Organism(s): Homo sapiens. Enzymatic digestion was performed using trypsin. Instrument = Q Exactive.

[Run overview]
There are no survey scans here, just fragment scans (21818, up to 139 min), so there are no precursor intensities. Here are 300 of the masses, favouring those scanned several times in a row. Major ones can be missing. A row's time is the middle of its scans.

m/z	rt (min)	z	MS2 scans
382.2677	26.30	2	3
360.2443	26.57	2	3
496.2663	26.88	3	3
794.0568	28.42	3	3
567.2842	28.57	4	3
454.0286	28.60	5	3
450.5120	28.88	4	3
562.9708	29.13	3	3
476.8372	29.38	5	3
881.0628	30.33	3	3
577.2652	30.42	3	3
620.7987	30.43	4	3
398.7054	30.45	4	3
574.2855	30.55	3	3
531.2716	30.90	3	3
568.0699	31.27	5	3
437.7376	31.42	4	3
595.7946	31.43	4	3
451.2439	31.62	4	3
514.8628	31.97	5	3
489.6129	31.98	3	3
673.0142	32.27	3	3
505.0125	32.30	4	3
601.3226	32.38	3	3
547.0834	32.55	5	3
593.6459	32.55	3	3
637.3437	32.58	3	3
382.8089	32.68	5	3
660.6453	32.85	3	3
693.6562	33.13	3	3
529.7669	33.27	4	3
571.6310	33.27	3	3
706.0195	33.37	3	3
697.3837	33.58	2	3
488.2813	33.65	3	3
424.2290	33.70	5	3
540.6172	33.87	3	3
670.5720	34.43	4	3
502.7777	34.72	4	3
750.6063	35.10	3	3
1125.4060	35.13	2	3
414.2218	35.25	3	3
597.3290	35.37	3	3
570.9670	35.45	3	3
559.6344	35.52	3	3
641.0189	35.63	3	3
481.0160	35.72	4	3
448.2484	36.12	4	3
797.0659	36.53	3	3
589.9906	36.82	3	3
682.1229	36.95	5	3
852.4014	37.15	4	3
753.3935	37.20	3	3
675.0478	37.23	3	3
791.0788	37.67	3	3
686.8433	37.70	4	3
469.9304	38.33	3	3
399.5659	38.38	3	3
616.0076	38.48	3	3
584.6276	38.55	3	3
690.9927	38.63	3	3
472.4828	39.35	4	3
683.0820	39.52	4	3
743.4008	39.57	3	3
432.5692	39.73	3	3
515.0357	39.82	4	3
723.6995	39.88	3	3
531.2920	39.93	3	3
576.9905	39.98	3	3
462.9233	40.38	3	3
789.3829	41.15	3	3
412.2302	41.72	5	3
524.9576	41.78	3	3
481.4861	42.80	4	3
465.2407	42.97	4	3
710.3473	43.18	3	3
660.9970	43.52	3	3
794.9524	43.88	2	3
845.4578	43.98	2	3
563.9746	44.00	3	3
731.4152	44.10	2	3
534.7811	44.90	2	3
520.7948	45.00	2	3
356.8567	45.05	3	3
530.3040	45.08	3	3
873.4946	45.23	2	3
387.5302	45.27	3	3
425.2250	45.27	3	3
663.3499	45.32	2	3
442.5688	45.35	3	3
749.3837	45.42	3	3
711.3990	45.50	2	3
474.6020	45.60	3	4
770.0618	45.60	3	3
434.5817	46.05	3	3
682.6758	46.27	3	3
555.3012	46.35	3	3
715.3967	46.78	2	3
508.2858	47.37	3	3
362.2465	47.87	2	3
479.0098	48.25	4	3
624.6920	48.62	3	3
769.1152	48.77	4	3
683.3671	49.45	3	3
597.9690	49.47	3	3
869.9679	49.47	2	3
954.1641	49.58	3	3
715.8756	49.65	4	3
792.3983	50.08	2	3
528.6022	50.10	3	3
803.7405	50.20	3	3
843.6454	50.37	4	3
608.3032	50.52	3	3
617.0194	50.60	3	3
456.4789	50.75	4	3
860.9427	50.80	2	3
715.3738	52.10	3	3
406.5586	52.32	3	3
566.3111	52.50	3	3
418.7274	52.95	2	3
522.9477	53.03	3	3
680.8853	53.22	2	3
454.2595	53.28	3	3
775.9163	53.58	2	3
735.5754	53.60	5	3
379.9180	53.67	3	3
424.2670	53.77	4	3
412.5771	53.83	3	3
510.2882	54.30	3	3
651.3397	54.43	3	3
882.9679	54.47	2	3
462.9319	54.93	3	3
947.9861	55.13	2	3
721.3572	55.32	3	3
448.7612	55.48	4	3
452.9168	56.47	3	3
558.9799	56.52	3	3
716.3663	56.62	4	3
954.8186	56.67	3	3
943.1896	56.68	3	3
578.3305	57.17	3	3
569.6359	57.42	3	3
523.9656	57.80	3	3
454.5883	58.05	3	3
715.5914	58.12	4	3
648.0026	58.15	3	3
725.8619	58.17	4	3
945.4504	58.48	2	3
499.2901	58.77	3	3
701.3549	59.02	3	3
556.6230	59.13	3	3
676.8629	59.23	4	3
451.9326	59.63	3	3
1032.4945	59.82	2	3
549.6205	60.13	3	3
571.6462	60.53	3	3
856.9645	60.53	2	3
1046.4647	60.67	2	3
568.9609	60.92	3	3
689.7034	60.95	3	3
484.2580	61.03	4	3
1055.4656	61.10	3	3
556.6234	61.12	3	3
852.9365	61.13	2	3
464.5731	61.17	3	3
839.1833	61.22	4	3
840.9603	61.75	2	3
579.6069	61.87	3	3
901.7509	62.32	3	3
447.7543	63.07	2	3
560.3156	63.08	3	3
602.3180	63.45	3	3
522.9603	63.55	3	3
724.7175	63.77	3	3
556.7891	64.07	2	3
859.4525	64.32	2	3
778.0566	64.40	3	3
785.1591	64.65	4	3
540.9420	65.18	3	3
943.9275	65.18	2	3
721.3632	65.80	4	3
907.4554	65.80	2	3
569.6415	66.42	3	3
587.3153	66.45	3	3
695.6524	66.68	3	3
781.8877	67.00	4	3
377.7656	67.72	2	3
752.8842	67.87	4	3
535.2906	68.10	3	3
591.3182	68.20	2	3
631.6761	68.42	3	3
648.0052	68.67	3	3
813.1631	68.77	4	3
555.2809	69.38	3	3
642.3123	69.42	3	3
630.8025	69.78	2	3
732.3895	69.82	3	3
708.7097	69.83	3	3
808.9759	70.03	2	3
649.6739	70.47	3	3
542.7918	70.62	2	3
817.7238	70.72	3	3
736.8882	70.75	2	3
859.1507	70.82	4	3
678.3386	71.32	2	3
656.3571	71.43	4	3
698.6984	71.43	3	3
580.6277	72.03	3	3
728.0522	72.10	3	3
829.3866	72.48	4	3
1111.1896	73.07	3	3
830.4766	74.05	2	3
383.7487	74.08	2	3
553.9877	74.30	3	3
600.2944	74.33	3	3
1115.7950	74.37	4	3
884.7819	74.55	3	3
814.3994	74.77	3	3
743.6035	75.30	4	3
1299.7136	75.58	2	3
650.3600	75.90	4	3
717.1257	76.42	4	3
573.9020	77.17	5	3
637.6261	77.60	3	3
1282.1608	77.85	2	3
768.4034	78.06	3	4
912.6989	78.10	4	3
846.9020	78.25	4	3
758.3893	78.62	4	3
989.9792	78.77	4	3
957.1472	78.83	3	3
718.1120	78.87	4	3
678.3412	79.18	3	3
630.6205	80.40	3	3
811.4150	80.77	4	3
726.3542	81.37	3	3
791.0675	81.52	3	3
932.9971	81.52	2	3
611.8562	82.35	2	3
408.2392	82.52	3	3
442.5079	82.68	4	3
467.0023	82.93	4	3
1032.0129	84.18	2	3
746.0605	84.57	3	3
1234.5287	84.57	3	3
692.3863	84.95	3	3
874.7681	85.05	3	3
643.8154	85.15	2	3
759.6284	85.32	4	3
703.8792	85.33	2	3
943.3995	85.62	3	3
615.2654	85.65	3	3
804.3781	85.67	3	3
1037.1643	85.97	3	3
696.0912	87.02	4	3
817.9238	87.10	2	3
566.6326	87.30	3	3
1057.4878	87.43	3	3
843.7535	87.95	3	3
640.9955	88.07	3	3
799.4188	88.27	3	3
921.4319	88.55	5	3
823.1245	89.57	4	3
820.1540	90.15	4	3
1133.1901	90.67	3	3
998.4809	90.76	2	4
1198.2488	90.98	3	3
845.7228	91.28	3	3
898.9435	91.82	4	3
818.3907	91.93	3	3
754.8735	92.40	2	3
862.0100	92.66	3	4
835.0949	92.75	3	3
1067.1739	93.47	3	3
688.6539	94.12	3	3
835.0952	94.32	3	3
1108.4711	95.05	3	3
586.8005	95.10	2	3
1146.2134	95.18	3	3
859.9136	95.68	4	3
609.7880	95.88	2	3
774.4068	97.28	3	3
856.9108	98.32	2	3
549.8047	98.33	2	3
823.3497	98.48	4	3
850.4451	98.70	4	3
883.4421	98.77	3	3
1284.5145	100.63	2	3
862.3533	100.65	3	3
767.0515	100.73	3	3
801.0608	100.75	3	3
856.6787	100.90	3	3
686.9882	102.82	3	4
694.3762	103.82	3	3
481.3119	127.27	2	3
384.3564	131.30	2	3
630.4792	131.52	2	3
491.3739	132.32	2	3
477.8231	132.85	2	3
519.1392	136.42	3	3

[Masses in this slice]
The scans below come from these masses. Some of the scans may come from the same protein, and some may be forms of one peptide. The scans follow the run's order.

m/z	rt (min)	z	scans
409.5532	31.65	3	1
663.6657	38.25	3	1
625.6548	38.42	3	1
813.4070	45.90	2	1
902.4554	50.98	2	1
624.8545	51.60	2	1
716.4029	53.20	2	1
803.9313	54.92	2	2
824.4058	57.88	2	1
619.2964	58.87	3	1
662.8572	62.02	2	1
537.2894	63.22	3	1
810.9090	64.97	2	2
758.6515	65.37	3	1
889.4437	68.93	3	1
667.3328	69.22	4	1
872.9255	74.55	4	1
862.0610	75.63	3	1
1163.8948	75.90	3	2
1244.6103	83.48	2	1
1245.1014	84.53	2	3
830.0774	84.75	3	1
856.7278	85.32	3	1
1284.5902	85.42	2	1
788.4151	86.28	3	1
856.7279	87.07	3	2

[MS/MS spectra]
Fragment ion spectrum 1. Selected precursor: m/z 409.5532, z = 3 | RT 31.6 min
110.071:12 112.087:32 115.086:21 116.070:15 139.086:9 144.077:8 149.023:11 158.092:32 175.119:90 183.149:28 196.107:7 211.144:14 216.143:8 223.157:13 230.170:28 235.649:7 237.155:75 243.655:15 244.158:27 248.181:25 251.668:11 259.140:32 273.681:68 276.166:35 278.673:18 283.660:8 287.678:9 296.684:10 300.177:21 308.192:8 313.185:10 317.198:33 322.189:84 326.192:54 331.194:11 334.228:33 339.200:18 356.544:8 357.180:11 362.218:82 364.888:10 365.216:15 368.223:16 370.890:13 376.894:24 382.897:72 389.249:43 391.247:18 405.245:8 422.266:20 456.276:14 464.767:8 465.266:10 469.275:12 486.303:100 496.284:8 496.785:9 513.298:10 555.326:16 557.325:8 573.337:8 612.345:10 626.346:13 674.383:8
Explained peaks:
175.12,y1
276.17,y2
389.25,y3
486.30,y4
243.66,y4^2
317.20,b1
237.16,b2^2
287.68,b3^2
158.09,y1-NH3
259.14,y2-NH3
469.28,y4-NH3
555.33,y5-H3PO4
456.28,b2-NH3
557.33,b3-NH3
278.67,b3-H2O^2
322.19,b4-H3PO4^2
376.89,parent-H3PO4^3
183.15,int(PI-CO)
211.14,int(PI)
112.09,imm. R-NH3
230.17,intact tag
ID: (+229.16)-SRTS(+79.97)PITR, 0.85 / (+229.16)-SRT(+79.97)SPITR, 0.15
These differ only in where the modification sits.
Protein: Serine/arginine repetitive matrix protein 2 (SRRM2, Q9UQ35)

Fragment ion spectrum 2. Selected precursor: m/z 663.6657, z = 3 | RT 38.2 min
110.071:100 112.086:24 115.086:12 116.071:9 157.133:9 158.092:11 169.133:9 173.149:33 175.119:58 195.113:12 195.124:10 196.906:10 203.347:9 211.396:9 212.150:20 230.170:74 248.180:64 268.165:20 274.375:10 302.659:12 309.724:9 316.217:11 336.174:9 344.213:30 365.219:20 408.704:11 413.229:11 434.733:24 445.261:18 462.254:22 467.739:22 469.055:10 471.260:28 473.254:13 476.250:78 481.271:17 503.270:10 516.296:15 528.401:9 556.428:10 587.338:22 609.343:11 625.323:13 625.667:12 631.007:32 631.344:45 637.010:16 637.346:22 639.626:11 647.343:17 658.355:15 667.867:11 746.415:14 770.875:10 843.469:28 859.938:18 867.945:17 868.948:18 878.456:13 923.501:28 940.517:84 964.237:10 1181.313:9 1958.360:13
Explained peaks:
175.12,y1
647.34,y6
746.42,y7
843.47,y8
940.52,y9
344.21,b1
481.27,b2
625.32,b4
434.73,b6^2
158.09,y1-NH3
413.23,y8-H2O^2
923.50,y9-NH3
462.25,y9-NH3^2
476.25,b7-H3PO4^2
658.36,b11-H3PO4^2
316.22,a1
631.01,parent-H3PO4^3
195.11,int(PP)
268.17,int(PVA)
365.22,int(PPVA)
110.07,imm. H
112.09,imm. R-NH3
230.17,intact tag
631.34,parent-H3PO4^3 isotope
ID: (+229.16)-NHSGSRT(+79.97)PPVALNSSR, 0.98
Protein: Serine/arginine repetitive matrix protein 2 (SRRM2, Q9UQ35)

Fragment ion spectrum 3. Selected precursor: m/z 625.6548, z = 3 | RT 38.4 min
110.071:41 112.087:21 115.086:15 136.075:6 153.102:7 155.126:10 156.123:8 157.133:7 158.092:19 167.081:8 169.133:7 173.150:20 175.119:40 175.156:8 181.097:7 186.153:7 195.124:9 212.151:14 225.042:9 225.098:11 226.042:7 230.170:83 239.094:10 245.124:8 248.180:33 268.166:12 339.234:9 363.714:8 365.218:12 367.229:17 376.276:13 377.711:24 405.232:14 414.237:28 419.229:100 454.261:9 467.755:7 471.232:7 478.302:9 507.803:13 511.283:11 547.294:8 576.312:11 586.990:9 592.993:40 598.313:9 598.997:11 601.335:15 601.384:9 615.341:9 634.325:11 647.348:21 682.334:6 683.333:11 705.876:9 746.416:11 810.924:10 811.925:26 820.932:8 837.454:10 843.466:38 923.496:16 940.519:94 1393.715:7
Against scan 2, this peptide measures about 114.03 Da lighter. Recurring here: scan 2's y1, y6, y7, y8 and y9. Moved by the same mass, divided by the ion's charge: that scan's b2 to 367.23 (b1 here), b4 to 511.28 (b3 here), b6^2 to 377.71 (b5^2 here).
Explained peaks:
175.12,y1
576.31,y5
647.35,y6
746.42,y7
843.47,y8
940.52,y9
367.23,b1
454.26,b2
511.28,b3
598.31,b4
377.71,b5^2
158.09,y1-NH3
245.12,y2-NH3
923.50,y9-NH3
705.88,y14-H3PO4^2
837.45,b6-H3PO4
419.23,b6-H3PO4^2
467.76,b7-H3PO4^2
601.34,b10-H3PO4^2
339.23,a1
592.99,parent-H3PO4^3
268.17,int(PVA)
365.22,int(PPVA)
478.30,int(PPVAL)
110.07,imm. H
112.09,imm. R-NH3
230.17,intact tag
ID: (+229.16)-HSGSRT(+79.97)PPVALNSSR, 0.99
Protein: Serine/arginine repetitive matrix protein 2 (SRRM2, Q9UQ35)

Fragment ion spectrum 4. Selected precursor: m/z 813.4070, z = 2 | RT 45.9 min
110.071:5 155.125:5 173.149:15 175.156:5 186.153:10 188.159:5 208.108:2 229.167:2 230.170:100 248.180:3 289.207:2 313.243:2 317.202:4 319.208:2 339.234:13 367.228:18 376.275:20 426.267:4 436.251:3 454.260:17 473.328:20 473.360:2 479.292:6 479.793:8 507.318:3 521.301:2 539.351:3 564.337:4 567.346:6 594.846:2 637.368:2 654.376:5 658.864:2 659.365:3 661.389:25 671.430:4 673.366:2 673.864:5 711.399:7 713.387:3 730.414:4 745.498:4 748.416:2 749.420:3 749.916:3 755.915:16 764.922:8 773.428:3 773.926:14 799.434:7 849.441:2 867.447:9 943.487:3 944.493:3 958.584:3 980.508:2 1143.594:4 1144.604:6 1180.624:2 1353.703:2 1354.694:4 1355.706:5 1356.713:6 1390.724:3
Explained peaks:
376.28,y1
507.32,y2
564.34,y3
661.39,y4
748.42,y5
367.23,b1
454.26,b2
567.35,b3
654.38,b4
711.40,b5
730.41,y5-H2O
436.25,b2-H2O
867.45,b7-H3PO4
339.23,a1
426.27,a2
539.35,a3
110.07,imm. H
230.17,intact tag
ID: (+229.16)-HSLSGS(+79.97)SPGMK(+229.16), 0.55 / (+229.16)-HSLSGSS(+79.97)PGMK(+229.16), 0.45
These differ only in where the modification sits.
Protein: Serine/arginine repetitive matrix protein 2 (SRRM2, Q9UQ35)

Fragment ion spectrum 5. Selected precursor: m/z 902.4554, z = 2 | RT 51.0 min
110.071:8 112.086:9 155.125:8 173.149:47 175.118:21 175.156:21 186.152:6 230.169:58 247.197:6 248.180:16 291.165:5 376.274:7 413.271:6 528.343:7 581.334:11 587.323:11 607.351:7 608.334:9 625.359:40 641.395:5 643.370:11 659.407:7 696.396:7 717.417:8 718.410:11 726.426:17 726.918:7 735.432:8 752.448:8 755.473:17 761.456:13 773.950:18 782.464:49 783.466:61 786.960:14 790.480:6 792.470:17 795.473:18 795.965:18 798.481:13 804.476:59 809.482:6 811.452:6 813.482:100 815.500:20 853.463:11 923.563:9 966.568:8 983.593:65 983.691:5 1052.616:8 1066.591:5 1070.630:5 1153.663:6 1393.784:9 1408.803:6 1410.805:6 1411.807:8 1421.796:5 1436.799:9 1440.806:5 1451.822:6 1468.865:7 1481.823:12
Explained peaks:
175.12,y1
815.50,y4
983.59,y6
798.48,y4-NH3
966.57,y6-NH3
1052.62,y7-H3PO4
1153.66,y8-H3PO4
853.46,parent-H3PO4^2
112.09,imm. R-NH3
230.17,intact tag
ID: (+229.16)-S(+79.97)RTS(+79.97)PAPWK(+229.16)R, 0.65 / (+229.16)-S(+79.97)RT(+79.97)SPAPWK(+229.16)R, 0.25
These differ only in where the modification sits.
Protein: Serine/arginine repetitive matrix protein 2 (SRRM2, Q9UQ35)

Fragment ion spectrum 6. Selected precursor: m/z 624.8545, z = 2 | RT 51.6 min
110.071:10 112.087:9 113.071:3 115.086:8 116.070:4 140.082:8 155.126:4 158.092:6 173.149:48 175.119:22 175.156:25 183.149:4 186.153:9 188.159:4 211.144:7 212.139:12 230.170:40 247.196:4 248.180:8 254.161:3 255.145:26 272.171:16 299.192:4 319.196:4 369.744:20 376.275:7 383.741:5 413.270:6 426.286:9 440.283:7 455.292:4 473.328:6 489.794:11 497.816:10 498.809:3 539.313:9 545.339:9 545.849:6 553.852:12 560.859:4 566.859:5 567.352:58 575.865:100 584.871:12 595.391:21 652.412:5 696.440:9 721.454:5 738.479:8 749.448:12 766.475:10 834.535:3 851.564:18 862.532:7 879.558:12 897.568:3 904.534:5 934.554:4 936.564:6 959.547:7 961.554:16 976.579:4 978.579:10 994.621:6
Explained peaks:
175.12,y1
272.17,y2
595.39,y5
696.44,y6
158.09,y1-NH3
254.16,y2-H2O
255.15,y2-NH3
834.54,y7-H2O
455.29,b2-H3PO4
766.48,b5-H3PO4
383.74,b5-H3PO4^2
879.56,b6-H3PO4
440.28,b6-H3PO4^2
575.87,parent-H3PO4^2
112.09,imm. R-NH3
230.17,intact tag
ID: (+229.16)-S(+79.97)RTPLLPR, 0.95
Protein: Serine/arginine repetitive matrix protein 2 (SRRM2, Q9UQ35)

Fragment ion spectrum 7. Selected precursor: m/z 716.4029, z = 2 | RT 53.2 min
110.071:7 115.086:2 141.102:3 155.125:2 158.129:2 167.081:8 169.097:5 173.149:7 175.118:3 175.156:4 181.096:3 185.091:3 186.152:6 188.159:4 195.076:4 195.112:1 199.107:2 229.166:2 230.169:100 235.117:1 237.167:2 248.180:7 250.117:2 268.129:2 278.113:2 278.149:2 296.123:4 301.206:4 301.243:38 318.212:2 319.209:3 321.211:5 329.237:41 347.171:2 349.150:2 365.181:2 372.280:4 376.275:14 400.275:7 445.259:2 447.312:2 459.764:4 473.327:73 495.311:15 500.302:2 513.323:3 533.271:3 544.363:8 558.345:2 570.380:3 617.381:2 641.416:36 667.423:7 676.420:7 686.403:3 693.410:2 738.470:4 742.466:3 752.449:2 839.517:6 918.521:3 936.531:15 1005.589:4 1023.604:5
Explained peaks:
376.28,y1
473.33,y2
544.36,y3
641.42,y4
321.21,y4^2
742.47,y5
839.52,y6
329.24,b1
1005.59,y8-H3PO4
495.31,b3-H3PO4
693.41,b5-H3PO4
301.24,a1
141.10,int(PA-CO)
169.10,int(PA)
181.10,int(PT-H2O)
199.11,int(PT)
230.17,intact tag
ID: (+229.16)-VPS(+79.97)PTPAPK(+229.16), 0.99
Protein: Serine/arginine repetitive matrix protein 2 (SRRM2, Q9UQ35)

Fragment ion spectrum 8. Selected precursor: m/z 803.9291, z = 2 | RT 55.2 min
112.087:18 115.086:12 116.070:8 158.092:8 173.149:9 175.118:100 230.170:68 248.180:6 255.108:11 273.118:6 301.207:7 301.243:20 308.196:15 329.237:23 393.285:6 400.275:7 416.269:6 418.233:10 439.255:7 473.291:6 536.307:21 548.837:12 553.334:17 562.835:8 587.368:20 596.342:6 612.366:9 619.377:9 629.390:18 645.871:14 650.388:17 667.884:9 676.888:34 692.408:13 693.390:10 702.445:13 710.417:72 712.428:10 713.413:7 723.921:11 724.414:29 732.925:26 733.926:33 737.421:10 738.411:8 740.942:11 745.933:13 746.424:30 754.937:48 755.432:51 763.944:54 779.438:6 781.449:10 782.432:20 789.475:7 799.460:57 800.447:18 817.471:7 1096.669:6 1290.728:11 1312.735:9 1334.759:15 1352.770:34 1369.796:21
Explained peaks:
175.12,y1
710.42,y6
329.24,b1
416.27,b2
473.29,b3
629.39,b4
158.09,y1-NH3
273.12,y2-NH3
596.34,y5-NH3
692.41,y6-H2O
693.39,y6-NH3
779.44,y7-H3PO4
612.37,b4-NH3
712.43,b5-H2O
713.41,b5-NH3
799.46,b6-H3PO4
1334.76,b11-H3PO4
667.88,b11-H3PO4^2
301.24,a1
754.94,parent-H3PO4^2
308.20,int(PPL)
439.26,int(PLLD)
536.31,int(PPLLD)
112.09,imm. R-NH3
230.17,intact tag
755.43,parent-H3PO4^2 isotope
ID: (+229.16)-VSGRTS(+79.97)PPLLDR, 0.99
Protein: Serine/arginine repetitive matrix protein 2 (SRRM2, Q9UQ35)

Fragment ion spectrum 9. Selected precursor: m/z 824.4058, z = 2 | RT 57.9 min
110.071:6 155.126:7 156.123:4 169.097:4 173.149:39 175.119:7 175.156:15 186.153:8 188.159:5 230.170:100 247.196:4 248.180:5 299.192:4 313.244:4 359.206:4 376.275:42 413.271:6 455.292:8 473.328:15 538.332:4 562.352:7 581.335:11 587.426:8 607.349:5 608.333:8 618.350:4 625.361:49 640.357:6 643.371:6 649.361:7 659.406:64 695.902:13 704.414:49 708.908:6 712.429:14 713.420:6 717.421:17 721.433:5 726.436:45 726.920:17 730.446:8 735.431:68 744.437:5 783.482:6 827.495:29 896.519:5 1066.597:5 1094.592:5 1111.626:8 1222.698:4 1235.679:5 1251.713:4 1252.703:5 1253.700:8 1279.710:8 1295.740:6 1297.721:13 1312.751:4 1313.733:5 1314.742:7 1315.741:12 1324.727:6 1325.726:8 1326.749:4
Explained peaks:
376.28,y1
562.35,y2
659.41,y3
730.45,y4
827.50,y5
712.43,y4-H2O
713.42,y4-NH3
896.52,y6-H3PO4
455.29,b2-H3PO4
230.17,intact tag
ID: (+229.16)-S(+79.97)RTS(+79.97)PAPWK(+229.16), 0.75 / (+229.16)-S(+79.97)RT(+79.97)SPAPWK(+229.16), 0.15 / (+229.16)-SRT(+79.97)S(+79.97)PAPWK(+229.16), 0.05
These differ only in where the modification sits.
Protein: Serine/arginine repetitive matrix protein 2 (SRRM2, Q9UQ35)

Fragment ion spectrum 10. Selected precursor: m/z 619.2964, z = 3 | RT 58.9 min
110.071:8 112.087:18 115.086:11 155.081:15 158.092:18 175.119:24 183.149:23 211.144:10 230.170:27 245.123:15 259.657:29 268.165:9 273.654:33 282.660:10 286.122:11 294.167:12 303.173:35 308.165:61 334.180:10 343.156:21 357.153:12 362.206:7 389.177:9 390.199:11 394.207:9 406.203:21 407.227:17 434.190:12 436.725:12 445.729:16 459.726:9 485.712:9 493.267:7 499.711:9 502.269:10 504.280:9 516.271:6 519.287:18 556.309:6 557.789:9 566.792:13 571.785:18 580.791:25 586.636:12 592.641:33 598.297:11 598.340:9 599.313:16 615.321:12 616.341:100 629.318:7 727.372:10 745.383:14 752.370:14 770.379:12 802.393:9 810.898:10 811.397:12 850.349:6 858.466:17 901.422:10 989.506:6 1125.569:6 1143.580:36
Explained peaks:
175.12,y1
406.20,y4
519.29,y5
616.34,y6
745.38,y7
858.47,y8
989.51,y9
1143.58,y11
390.20,b1
273.65,b2^2
357.15,b3^2
434.19,b5^2
499.71,b6^2
158.09,y1-NH3
245.12,y2-NH3
389.18,y4-NH3
599.31,y6-NH3
727.37,y7-H2O
1125.57,y11-H2O
615.32,b3-H3PO4
308.17,b3-H3PO4^2
850.35,b5-NH3
571.79,b8-H3PO4^2
362.21,a1
586.64,parent-H3PO4^3
155.08,int(PG)
183.15,int(PL-CO)
211.14,int(PL)
268.17,int(PLG)
286.12,int(PGM)
112.09,imm. R-NH3
230.17,intact tag
ID: (+229.16)-C(+57.02)RS(+79.97)PGMLEPLGSSR, 0.99
Protein: Serine/arginine repetitive matrix protein 2 (SRRM2, Q9UQ35)

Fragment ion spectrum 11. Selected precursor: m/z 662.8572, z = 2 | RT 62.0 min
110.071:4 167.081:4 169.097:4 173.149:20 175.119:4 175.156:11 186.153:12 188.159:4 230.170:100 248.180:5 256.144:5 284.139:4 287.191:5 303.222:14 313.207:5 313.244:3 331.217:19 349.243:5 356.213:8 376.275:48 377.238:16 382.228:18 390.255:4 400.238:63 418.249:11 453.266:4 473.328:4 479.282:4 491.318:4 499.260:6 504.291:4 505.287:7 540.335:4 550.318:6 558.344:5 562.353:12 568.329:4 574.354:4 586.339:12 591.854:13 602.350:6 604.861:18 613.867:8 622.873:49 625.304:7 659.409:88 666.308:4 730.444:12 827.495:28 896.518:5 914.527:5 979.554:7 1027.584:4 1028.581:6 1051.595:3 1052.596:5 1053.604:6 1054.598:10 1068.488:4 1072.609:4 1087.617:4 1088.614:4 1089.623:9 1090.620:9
Explained peaks:
376.28,y1
562.35,y2
659.41,y3
730.44,y4
827.50,y5
331.22,b1
666.31,b4
896.52,y6-H3PO4
400.24,b2-H3PO4
568.33,b4-H3PO4
303.22,a1
613.87,parent-H3PO4^2
230.17,intact tag
ID: (+229.16)-TS(+79.97)PAPWK(+229.16), 0.98
Protein: Serine/arginine repetitive matrix protein 2 (SRRM2, Q9UQ35)

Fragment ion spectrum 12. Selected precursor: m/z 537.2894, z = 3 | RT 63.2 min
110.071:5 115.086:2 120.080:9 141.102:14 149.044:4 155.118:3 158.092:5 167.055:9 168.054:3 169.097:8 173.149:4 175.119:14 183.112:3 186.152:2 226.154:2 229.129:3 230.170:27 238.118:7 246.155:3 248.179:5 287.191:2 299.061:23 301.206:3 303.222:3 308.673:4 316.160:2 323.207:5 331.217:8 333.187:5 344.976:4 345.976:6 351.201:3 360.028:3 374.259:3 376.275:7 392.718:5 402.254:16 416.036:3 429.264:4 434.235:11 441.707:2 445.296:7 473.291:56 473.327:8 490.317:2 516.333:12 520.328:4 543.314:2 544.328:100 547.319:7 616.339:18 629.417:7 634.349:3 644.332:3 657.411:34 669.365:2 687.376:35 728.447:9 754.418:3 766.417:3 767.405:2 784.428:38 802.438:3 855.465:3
Explained peaks:
175.12,y1
246.16,y2
333.19,y3
434.24,y4
547.32,y5
441.71,y8^2
331.22,b1
402.25,b2
473.29,b3
544.33,b4
657.41,b5
728.45,b6
158.09,y1-NH3
229.13,y2-NH3
316.16,y3-NH3
616.34,y6-H3PO4
308.67,y6-H3PO4^2
687.38,y7-H3PO4
784.43,y8-H3PO4
392.72,y8-H3PO4^2
855.47,y9-H3PO4
303.22,a1
374.26,a2
445.30,a3
516.33,a4
629.42,a5
141.10,int(AP-CO)
169.10,int(AP)
230.17,intact tag
ID: (+229.16)-TAAALAPAS(+79.97)LTSAR, 0.99
Protein: Serine/arginine repetitive matrix protein 2 (SRRM2, Q9UQ35)

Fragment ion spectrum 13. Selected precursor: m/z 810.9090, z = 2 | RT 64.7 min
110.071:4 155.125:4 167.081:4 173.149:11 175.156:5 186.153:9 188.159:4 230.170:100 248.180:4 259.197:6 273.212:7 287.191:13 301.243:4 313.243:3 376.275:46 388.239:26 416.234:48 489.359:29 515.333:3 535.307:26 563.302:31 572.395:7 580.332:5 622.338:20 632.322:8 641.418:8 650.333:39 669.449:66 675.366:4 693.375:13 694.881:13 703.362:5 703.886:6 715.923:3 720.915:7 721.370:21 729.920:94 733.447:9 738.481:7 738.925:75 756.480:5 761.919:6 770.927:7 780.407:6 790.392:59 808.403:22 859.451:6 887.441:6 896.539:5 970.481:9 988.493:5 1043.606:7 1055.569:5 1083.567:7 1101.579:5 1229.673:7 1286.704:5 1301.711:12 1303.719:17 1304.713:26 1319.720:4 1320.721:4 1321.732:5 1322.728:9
Explained peaks:
376.28,y1
489.36,y2
733.45,y4
287.19,b1
416.23,b2
563.30,b3
650.33,b4
721.37,b5
572.40,y3-CH4SO
669.45,y4-CH4SO
632.32,b4-H2O
703.36,b5-H2O
790.39,b6-H3PO4
887.44,b7-H3PO4
259.20,a1
388.24,a2
535.31,a3
622.34,a4
693.38,a5
761.92,parent-H3PO4^2
230.17,intact tag
ID: (+229.16)-GEFSAS(+79.97)PM(+15.99)LK(+229.16), 0.99
Protein: Serine/arginine repetitive matrix protein 2 (SRRM2, Q9UQ35)

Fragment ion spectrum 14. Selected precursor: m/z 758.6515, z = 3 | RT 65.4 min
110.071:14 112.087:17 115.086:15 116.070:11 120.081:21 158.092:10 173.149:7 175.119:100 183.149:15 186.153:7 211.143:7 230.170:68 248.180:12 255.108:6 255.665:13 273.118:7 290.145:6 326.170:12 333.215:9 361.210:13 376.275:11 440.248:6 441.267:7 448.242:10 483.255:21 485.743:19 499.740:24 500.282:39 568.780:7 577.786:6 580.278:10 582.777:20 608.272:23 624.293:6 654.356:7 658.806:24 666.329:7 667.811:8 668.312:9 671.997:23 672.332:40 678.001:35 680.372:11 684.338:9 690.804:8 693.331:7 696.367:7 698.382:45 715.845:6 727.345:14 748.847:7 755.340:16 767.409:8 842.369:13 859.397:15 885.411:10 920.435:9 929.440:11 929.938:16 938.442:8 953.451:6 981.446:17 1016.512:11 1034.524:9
Explained peaks:
175.12,y1
290.15,y2
500.28,y4
698.38,y6
361.21,b1
448.24,b2
608.27,b3
755.34,b4
842.37,b5
499.74,b6^2
158.09,y1-NH3
273.12,y2-NH3
483.26,y4-NH3
680.37,y6-H2O
767.41,y7-H3PO4
981.45,b6-NH3
582.78,b8-H3PO4^2
333.22,a1
580.28,a3
727.35,a4
183.15,int(PL-CO)
211.14,int(PL)
326.17,int(PLD)
112.09,imm. R-NH3
120.08,imm. F
230.17,intact tag
ID: (+229.16)-MSC(+57.02)FSRPS(+79.97)M(+15.99)S(+79.97)PTPLDR, 0.98
Protein: Serine/arginine repetitive matrix protein 2 (SRRM2, Q9UQ35)

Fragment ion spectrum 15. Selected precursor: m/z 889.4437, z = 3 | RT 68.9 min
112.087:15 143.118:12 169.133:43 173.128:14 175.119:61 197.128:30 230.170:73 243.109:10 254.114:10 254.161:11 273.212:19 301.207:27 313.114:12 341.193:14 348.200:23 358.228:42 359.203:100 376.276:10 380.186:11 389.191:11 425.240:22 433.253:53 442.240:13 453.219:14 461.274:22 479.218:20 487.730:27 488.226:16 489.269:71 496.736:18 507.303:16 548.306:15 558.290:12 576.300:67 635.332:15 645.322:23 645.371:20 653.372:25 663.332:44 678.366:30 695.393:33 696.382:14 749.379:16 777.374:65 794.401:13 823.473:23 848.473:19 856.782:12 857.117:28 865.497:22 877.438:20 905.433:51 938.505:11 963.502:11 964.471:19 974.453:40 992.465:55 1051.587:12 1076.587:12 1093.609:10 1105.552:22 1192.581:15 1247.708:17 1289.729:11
Explained peaks:
175.12,y1
359.20,y3
301.21,b1
358.23,b2
489.27,b3
576.30,b4
663.33,b5
777.37,b6
905.43,b7
992.47,b8
1105.55,b9
1192.58,b10
341.19,y3-H2O
442.24,y4-H3PO4
695.39,y6-H3PO4
348.20,y6-H3PO4^2
865.50,y8-H3PO4
433.25,y8-H3PO4^2
1093.61,y10-H3PO4
1289.73,y12-H3PO4
645.37,y12-H3PO4^2
558.29,b4-H2O
645.32,b5-H2O
974.45,b8-H2O
273.21,a1
461.27,a3
548.31,a4
749.38,a6
877.44,a7
964.47,a8
856.78,parent-H3PO4^3
169.13,int(PV-CO)
197.13,int(PV)
243.11,int(NQ)
254.16,int(PR)
425.24,int(PVLD)
112.09,imm. R-NH3
230.17,intact tag
857.12,parent-H3PO4^3 isotope
ID: (+229.16)-AGMSSNQSISSPVLDAVPRT(+79.97)PSR, 0.95
Protein: Serine/arginine repetitive matrix protein 2 (SRRM2, Q9UQ35)

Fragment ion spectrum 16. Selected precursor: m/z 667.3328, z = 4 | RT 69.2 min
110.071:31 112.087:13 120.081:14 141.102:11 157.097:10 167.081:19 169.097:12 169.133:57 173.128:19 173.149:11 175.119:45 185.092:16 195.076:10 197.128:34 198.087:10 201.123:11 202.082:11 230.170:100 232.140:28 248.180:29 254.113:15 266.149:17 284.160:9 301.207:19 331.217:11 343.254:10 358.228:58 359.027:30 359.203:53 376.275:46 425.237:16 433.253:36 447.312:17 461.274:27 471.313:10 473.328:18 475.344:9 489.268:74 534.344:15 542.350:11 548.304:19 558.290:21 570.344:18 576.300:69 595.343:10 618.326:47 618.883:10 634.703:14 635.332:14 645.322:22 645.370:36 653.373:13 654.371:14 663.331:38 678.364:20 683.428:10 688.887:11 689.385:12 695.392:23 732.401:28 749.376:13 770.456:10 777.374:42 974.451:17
Same neutral mass as scan 15, in a different charge state and at about the same time. Recurring here: scan 15's b1, b2, b3, b4, b5, b6, y1 and y3.
Explained peaks:
175.12,y1
359.20,y3
301.21,b1
358.23,b2
489.27,b3
576.30,b4
663.33,b5
777.37,b6
695.39,y6-H3PO4
433.25,y8-H3PO4^2
645.37,y12-H3PO4^2
688.89,y13-H3PO4^2
732.40,y14-H3PO4^2
558.29,b4-H2O
645.32,b5-H2O
974.45,b8-H2O
461.27,a3
548.30,a4
635.33,a5
749.38,a6
157.10,int(SP-CO)
167.08,int(SP-H2O)
169.13,int(PV-CO)
173.13,int(SI-CO)
185.09,int(SP)
197.13,int(PV)
201.12,int(SI)
202.08,int(SN)
266.15,int(SPV-H2O)
284.16,int(SPV)
425.24,int(PVLD)
595.34,int(PVLDAV)
112.09,imm. R-NH3
230.17,intact tag
689.39,y13-H3PO4^2 isotope
ID: (+229.16)-AGMSSNQSISSPVLDAVPRT(+79.97)PSR, 0.98
Protein: Serine/arginine repetitive matrix protein 2 (SRRM2, Q9UQ35)

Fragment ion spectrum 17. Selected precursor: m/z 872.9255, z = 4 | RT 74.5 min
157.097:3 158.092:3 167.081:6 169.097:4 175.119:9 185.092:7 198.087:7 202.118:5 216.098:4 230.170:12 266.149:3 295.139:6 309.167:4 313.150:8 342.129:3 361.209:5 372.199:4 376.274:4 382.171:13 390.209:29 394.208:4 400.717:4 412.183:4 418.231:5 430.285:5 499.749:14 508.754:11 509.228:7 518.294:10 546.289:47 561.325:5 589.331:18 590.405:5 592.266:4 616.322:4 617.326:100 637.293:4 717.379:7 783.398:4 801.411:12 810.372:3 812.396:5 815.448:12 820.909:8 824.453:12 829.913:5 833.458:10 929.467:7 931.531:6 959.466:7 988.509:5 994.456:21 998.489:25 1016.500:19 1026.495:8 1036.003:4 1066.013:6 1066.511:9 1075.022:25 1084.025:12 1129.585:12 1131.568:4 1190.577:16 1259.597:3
Explained peaks:
175.12,y1
390.21,y3
592.27,y5
810.37,y7
994.46,y9
1190.58,y11
361.21,b1
418.23,b2
546.29,b3
617.33,b4
801.41,b6
929.47,b7
1016.50,b8
1129.59,b9
158.09,y1-NH3
372.20,y3-H2O
1259.60,y12-H3PO4
820.91,y15-H3PO4^2
1026.50,y19-H3PO4^2
1075.02,y20-H3PO4^2
1131.57,y21-H3PO4^2
783.40,b6-H2O
998.49,b8-H2O
518.29,a3
589.33,a4
988.51,a8
157.10,int(PS-CO)
167.08,int(PS-H2O)
169.10,int(AP)
185.09,int(PS)
198.09,int(SQ-H2O)
216.10,int(SQ)
266.15,int(PPA)
295.14,int(PSQ-H2O)
313.15,int(PSQ)
394.21,int(PPAQ)
412.18,int(PAQD)
637.29,int(PPAQDQ)
230.17,intact tag
ID: (+229.16)-MGQAPSQSLLPPAQDQPRS(+79.97)PVPSAFSDQSR, 0.99
Protein: Serine/arginine repetitive matrix protein 2 (SRRM2, Q9UQ35)

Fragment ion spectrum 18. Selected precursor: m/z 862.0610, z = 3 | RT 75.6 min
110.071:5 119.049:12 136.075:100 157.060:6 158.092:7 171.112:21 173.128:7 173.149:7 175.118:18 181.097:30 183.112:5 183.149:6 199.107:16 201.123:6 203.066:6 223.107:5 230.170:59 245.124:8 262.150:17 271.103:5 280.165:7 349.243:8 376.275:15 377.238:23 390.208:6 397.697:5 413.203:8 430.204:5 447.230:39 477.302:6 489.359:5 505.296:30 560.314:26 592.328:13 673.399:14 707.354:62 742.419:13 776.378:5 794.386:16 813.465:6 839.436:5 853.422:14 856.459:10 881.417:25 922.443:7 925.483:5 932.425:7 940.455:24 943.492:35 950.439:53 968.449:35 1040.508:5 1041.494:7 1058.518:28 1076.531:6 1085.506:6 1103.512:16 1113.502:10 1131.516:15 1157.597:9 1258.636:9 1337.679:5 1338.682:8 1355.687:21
Explained peaks:
175.12,y1
262.15,y2
390.21,y3
447.23,y4
560.31,y5
673.40,y6
377.24,b1
505.30,b2
592.33,b3
707.35,b4
794.39,b5
881.42,b6
968.45,b7
1131.52,b8
158.09,y1-NH3
245.12,y2-NH3
430.20,y4-NH3
742.42,y7-H3PO4
856.46,y8-H3PO4
943.49,y9-H3PO4
1058.52,y10-H3PO4
1157.60,y11-H3PO4
1258.64,y12-H3PO4
1355.69,y13-H3PO4
776.38,b5-H2O
950.44,b7-H2O
1113.50,b8-H2O
349.24,a1
477.30,a2
853.42,a6
940.46,a7
1103.51,a8
171.11,int(LG)
173.13,int(TV-CO)
181.10,int(PT-H2O)
183.11,int(TV-H2O)
199.11,int(PT)
201.12,int(TV)
203.07,int(SD)
413.20,int(PTVD)
136.08,imm. Y
230.17,intact tag
ID: (+229.16)-FQSDSSSYPTVDSNS(+79.97)LLGQSR, 0.98
Protein: Serine/arginine repetitive matrix protein 2 (SRRM2, Q9UQ35)

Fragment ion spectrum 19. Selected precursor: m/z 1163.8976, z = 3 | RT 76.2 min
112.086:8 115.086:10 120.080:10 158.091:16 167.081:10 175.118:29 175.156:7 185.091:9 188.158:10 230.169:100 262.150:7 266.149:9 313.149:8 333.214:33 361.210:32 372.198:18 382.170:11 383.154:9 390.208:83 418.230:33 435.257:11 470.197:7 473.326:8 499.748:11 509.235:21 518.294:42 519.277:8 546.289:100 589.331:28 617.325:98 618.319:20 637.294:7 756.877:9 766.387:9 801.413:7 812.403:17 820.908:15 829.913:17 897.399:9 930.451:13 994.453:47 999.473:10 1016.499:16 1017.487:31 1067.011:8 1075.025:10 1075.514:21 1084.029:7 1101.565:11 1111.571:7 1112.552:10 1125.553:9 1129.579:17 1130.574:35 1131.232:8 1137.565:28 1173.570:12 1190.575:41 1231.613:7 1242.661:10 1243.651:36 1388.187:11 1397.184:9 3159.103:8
Explained peaks:
175.12,y1
262.15,y2
390.21,y3
897.40,y8
994.45,y9
1190.58,y11
361.21,b1
418.23,b2
546.29,b3
617.33,b4
801.41,b6
1016.50,b8
1129.58,b9
1242.66,b10
158.09,y1-NH3
372.20,y3-H2O
1075.51,y10-H2O
756.88,y14-H3PO4^2
820.91,y15-H3PO4^2
1075.03,y20-H3PO4^2
1231.61,y23-H3PO4^2
999.47,b8-NH3
1111.57,b9-H2O
1112.55,b9-NH3
333.21,a1
518.29,a3
589.33,a4
167.08,int(PS-H2O)
185.09,int(PS)
266.15,int(PPA)
313.15,int(PSQ)
509.24,int(PPAQD)
637.29,int(PPAQDQ)
112.09,imm. R-NH3
120.08,imm. F
230.17,intact tag
1130.57,b9 isotope
ID: (+229.16)-MGQAPSQSLLPPAQDQPRS(+79.97)PVPSAFSDQSR picked at isotope +1, 0.99
Protein: Serine/arginine repetitive matrix protein 2 (SRRM2, Q9UQ35)

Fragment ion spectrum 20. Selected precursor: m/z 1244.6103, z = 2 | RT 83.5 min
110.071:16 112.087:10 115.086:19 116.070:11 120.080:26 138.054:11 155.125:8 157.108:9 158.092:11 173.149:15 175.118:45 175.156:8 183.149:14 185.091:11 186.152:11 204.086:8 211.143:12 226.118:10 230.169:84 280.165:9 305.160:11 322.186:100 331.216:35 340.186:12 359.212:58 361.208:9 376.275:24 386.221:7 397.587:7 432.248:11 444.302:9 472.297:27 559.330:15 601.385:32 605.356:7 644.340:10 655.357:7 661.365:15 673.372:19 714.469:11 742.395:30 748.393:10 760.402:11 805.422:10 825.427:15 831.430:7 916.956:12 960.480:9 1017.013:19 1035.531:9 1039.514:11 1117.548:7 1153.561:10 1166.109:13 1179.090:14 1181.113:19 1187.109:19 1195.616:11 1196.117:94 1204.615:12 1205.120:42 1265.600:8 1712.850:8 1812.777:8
Explained peaks:
175.12,y1
322.19,y2
661.37,y5
748.39,y6
805.42,y7
1039.51,y9
1153.56,y10
359.21,b1
472.30,b2
559.33,b3
673.37,b4
157.11,y1-H2O
158.09,y1-NH3
305.16,y2-NH3
644.34,y5-NH3
655.36,b4-H2O
742.40,b5-H3PO4
331.22,a1
444.30,a2
1195.62,parent-H3PO4^2
183.15,int(PL-CO)
185.09,int(SP)
211.14,int(PL)
340.19,int(PLE)
112.09,imm. R-NH3
120.08,imm. F
230.17,intact tag
ID: (+229.16)-ELSNS(+79.97)PLRENSFGSPLEFR, 0.95
Protein: Serine/arginine repetitive matrix protein 2 (SRRM2, Q9UQ35)

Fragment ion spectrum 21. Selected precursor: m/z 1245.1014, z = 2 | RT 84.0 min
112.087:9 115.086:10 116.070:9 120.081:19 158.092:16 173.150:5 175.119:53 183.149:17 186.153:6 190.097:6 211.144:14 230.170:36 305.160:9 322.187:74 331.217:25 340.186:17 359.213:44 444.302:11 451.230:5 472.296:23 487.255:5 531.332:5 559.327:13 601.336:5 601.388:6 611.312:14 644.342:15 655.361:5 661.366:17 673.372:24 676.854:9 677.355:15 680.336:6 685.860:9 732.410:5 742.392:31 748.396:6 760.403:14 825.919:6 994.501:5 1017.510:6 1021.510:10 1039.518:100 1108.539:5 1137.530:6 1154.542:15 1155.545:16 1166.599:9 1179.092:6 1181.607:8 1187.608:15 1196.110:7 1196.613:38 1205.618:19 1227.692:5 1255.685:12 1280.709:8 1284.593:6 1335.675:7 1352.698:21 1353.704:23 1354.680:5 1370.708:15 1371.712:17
Against scan 20, the neutral mass is about 0.98 Da heavier. Shared peaks include that scan's b1, b2, b3, b4, y1, y2, y5 and y6.
Explained peaks:
175.12,y1
322.19,y2
451.23,y3
661.37,y5
748.40,y6
359.21,b1
472.30,b2
559.33,b3
673.37,b4
760.40,b5
1255.69,b9
1370.71,b10
685.86,b10^2
158.09,y1-NH3
305.16,y2-NH3
644.34,y5-NH3
1021.51,y9-H3PO4
655.36,b4-H2O
742.39,b5-H2O
1352.70,b10-H2O
676.85,b10-H2O^2
331.22,a1
444.30,a2
531.33,a3
732.41,a5
1227.69,a9
1196.11,parent-H3PO4^2
183.15,int(PL-CO)
211.14,int(PL)
340.19,int(PLE)
487.26,int(PLEF)
611.31,int(PLREN(+0.98))
112.09,imm. R-NH3
120.08,imm. F
230.17,intact tag
677.36,b10-H2O^2 isotope
1353.70,b10-H2O isotope
1371.71,b10 isotope
ID: (+229.16)-ELSNSPLREN(+0.98)S(+79.97)FGSPLEFR, 0.90
Protein: Serine/arginine repetitive matrix protein 2 (SRRM2, Q9UQ35)

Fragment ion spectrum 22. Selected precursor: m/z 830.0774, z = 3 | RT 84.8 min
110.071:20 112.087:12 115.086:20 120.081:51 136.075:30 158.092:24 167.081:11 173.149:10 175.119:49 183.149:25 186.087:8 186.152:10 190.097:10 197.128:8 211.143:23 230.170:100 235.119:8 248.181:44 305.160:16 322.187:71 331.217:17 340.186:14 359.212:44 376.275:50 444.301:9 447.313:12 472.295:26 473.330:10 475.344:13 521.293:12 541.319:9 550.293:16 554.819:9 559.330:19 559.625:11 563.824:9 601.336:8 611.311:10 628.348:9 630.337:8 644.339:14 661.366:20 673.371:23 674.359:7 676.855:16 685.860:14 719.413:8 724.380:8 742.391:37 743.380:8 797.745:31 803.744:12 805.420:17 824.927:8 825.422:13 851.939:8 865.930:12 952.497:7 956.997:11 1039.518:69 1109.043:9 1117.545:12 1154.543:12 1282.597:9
The same neutral mass as scan 20, in a different charge state. Shared peaks include that scan's b2, b3, b4, y1, y2, y5, y7 and y9.
Explained peaks:
175.12,y1
322.19,y2
661.37,y5
805.42,y7
1039.52,y9
1282.60,y11
824.93,y14^2
359.21,b1
472.30,b2
559.33,b3
673.37,b4
158.09,y1-NH3
305.16,y2-NH3
644.34,y5-NH3
541.32,b3-H2O
742.39,b5-H3PO4
554.82,b8-H3PO4^2
331.22,a1
444.30,a2
183.15,int(PL-CO)
211.14,int(PL)
340.19,int(PLE)
112.09,imm. R-NH3
120.08,imm. F
230.17,intact tag
825.42,y14^2 isotope
ID: (+229.16)-ELSNS(+79.97)PLRENSFGSPLEFR, 0.99
Protein: Serine/arginine repetitive matrix protein 2 (SRRM2, Q9UQ35)

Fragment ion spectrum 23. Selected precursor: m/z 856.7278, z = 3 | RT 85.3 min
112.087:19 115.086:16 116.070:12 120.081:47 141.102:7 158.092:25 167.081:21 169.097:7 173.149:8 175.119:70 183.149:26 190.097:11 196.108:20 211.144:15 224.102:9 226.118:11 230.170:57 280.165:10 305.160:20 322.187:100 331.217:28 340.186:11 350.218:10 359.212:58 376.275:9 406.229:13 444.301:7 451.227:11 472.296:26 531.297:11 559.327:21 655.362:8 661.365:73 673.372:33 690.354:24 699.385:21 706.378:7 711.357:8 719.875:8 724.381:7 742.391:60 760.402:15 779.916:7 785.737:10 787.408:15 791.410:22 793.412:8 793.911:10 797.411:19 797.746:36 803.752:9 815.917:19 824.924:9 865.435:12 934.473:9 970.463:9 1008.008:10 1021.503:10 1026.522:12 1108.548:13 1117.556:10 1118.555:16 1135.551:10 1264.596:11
Compared with scan 22, this peptide measures about 79.95 Da heavier. Shared peaks include scan 22's b1, b2, b3, b4, y1, y2 and y5.
Explained peaks:
175.12,y1
322.19,y2
451.23,y3
226.12,y3^2
661.37,y5
359.21,b1
472.30,b2
559.33,b3
673.37,b4
158.09,y1-NH3
305.16,y2-NH3
787.41,y7-H3PO4
934.47,y8-H3PO4
1021.50,y9-H3PO4
1135.55,y10-H3PO4
1264.60,y11-H3PO4
815.92,y14-H3PO4^2
655.36,b4-H2O
742.39,b5-H3PO4
719.88,b11-H3PO4^2
793.41,b12-H3PO4^2
331.22,a1
444.30,a2
183.15,int(PL-CO)
211.14,int(PL)
340.19,int(PLE)
112.09,imm. R-NH3
120.08,imm. F
230.17,intact tag
793.91,b12-H3PO4^2 isotope
ID: (+229.16)-ELSNS(+79.97)PLRENSFGS(+79.97)PLEFR, 0.99
Protein: Serine/arginine repetitive matrix protein 2 (SRRM2, Q9UQ35)

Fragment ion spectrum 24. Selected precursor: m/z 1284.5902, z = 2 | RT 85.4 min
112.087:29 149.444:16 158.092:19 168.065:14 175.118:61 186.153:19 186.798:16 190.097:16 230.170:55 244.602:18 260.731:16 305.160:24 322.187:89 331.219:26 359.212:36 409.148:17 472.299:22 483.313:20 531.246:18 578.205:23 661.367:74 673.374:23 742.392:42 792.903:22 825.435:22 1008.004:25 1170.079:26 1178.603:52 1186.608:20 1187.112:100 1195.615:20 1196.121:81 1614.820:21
Same neutral mass as scan 23, at another charge and at about the same time. Shared peaks include scan 23's b1, b2, b4, y1, y2 and y5.
Explained peaks:
175.12,y1
322.19,y2
661.37,y5
359.21,b1
472.30,b2
673.37,b4
158.09,y1-NH3
305.16,y2-NH3
742.39,b5-H3PO4
331.22,a1
112.09,imm. R-NH3
230.17,intact tag
ID: (+229.16)-ELSNS(+79.97)PLRENSFGS(+79.97)PLEFR, 0.75 / (+229.16)-ELSNS(+79.97)PLRENS(+79.97)FGSPLEFR, 0.05 / (+229.16)-ELSNSPLRENS(+79.97)FGS(+79.97)PLEFR, 0.05
These differ only in where the modification sits.
Protein: Serine/arginine repetitive matrix protein 2 (SRRM2, Q9UQ35)

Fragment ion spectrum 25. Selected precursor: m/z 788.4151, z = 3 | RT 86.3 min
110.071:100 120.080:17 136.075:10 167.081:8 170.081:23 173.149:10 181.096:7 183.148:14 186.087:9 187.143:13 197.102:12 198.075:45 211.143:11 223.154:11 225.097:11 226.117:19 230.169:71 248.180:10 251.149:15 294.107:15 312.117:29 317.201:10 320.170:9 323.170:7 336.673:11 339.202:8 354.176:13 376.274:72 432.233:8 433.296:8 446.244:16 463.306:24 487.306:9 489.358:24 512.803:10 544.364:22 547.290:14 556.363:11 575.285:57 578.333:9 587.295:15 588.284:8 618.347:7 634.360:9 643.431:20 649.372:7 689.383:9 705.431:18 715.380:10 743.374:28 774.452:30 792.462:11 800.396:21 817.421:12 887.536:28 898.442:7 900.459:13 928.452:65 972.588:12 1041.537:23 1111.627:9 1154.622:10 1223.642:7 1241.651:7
Explained peaks:
376.27,y1
489.36,y2
705.43,y4
317.20,b1
446.24,b2
575.29,b3
743.37,b5
800.40,b6
928.45,b7
1041.54,b8
1154.62,b9
1241.65,b10
774.45,y5-H3PO4
887.54,y6-H3PO4
512.80,y7-H3PO4^2
1111.63,y8-H3PO4
1223.64,b10-H2O
547.29,a3
715.38,a5
900.46,a7
186.09,int(GQ)
197.10,int(SH-CO)
223.15,int(HL-CO)
225.10,int(SH)
226.12,int(PAG)
251.15,int(HL)
354.18,int(PAGQ)
110.07,imm. H
230.17,intact tag
ID: (+229.16)-SEEPAGQILSHLS(+79.97)SELK(+229.16), 0.98
Protein: Serine/arginine repetitive matrix protein 2 (SRRM2, Q9UQ35)

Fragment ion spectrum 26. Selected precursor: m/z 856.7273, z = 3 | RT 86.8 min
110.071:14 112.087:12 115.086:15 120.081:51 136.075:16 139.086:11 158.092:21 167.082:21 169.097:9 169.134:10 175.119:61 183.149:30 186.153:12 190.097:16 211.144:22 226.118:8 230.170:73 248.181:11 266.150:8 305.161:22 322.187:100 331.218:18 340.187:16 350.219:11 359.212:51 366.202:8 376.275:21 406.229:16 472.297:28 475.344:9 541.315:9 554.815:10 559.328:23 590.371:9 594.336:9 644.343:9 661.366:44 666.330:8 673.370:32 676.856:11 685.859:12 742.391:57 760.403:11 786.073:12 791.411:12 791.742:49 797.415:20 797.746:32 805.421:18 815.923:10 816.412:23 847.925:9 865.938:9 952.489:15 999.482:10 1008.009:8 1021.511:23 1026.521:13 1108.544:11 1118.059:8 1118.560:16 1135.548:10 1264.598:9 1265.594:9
The same precursor as scan 23. A modification may sit on another residue here, which would move the fragments between the two sites. The peaks in common include scan 23's b1, b2, b3, b4, y1, y2, y3^2 and y5.
Explained peaks:
175.12,y1
322.19,y2
226.12,y3^2
661.37,y5
805.42,y7
952.49,y8
359.21,b1
472.30,b2
559.33,b3
673.37,b4
158.09,y1-NH3
305.16,y2-NH3
644.34,y5-NH3
1021.51,y9-H3PO4
1135.55,y10-H3PO4
1264.60,y11-H3PO4
815.92,y14-H3PO4^2
541.32,b3-H2O
742.39,b5-H3PO4
554.82,b8-H3PO4^2
331.22,a1
183.15,int(PL-CO)
211.14,int(PL)
340.19,int(PLE)
112.09,imm. R-NH3
120.08,imm. F
230.17,intact tag
1265.59,y11-H3PO4 isotope
ID: (+229.16)-ELSNS(+79.97)PLRENS(+79.97)FGSPLEFR, 0.98
Protein: Serine/arginine repetitive matrix protein 2 (SRRM2, Q9UQ35)

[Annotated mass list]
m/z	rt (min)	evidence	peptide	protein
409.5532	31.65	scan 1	(+229.16)-SRTS(+79.97)PITR (site uncertain)	SRRM2
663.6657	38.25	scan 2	(+229.16)-NHSGSRT(+79.97)PPVALNSSR	SRRM2
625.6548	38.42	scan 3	(+229.16)-HSGSRT(+79.97)PPVALNSSR	SRRM2
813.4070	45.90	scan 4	(+229.16)-HSLSGS(+79.97)SPGMK(+229.16) (site uncertain)	SRRM2
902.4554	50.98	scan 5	(+229.16)-S(+79.97)RTS(+79.97)PAPWK(+229.16)R (site uncertain)	SRRM2
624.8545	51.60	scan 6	(+229.16)-S(+79.97)RTPLLPR	SRRM2
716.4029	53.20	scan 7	(+229.16)-VPS(+79.97)PTPAPK(+229.16)	SRRM2
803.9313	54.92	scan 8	(+229.16)-VSGRTS(+79.97)PPLLDR	SRRM2
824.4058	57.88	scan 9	(+229.16)-S(+79.97)RTS(+79.97)PAPWK(+229.16) (site uncertain)	SRRM2
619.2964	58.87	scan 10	(+229.16)-C(+57.02)RS(+79.97)PGMLEPLGSSR	SRRM2
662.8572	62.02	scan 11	(+229.16)-TS(+79.97)PAPWK(+229.16)	SRRM2
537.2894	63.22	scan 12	(+229.16)-TAAALAPAS(+79.97)LTSAR	SRRM2
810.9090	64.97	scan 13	(+229.16)-GEFSAS(+79.97)PM(+15.99)LK(+229.16)	SRRM2
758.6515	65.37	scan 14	(+229.16)-MSC(+57.02)FSRPS(+79.97)M(+15.99)S(+79.97)PTPLDR	SRRM2
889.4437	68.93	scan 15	(+229.16)-AGMSSNQSISSPVLDAVPRT(+79.97)PSR	SRRM2
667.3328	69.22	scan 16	(+229.16)-AGMSSNQSISSPVLDAVPRT(+79.97)PSR	SRRM2
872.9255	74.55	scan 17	(+229.16)-MGQAPSQSLLPPAQDQPRS(+79.97)PVPSAFSDQSR	SRRM2
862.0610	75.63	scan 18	(+229.16)-FQSDSSSYPTVDSNS(+79.97)LLGQSR	SRRM2
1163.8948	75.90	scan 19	(+229.16)-MGQAPSQSLLPPAQDQPRS(+79.97)PVPSAFSDQSR picked at isotope +1	SRRM2
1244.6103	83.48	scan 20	(+229.16)-ELSNS(+79.97)PLRENSFGSPLEFR	SRRM2
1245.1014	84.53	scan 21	(+229.16)-ELSNSPLREN(+0.98)S(+79.97)FGSPLEFR	SRRM2
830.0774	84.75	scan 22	(+229.16)-ELSNS(+79.97)PLRENSFGSPLEFR	SRRM2
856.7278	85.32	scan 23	(+229.16)-ELSNS(+79.97)PLRENSFGS(+79.97)PLEFR	SRRM2
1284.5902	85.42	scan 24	(+229.16)-ELSNS(+79.97)PLRENSFGS(+79.97)PLEFR (site uncertain)	SRRM2
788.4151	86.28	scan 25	(+229.16)-SEEPAGQILSHLS(+79.97)SELK(+229.16)	SRRM2
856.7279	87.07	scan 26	(+229.16)-ELSNS(+79.97)PLRENS(+79.97)FGSPLEFR	SRRM2

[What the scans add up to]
- Scans 1, 2, 3, 4, 5, 6, 7, 8, 9, 10, 11, 12, 13, 14, 15, 16, 17, 18, 19, 20, 21, 22, 23, 24, 25 and 26: 19 peptides of Serine/arginine repetitive matrix protein 2 (SRRM2, Q9UQ35). These scans cover residues 1119-1128, 1138-1158, 1245-1261, 1316-1334, 1394-1416, 1457-1467, 1854-1863, 1972-1979, 2032-2039, 2098-2143, 2357-2370, 2393-2404, 2431-2460 and 2579-2587 of its 2752 residues.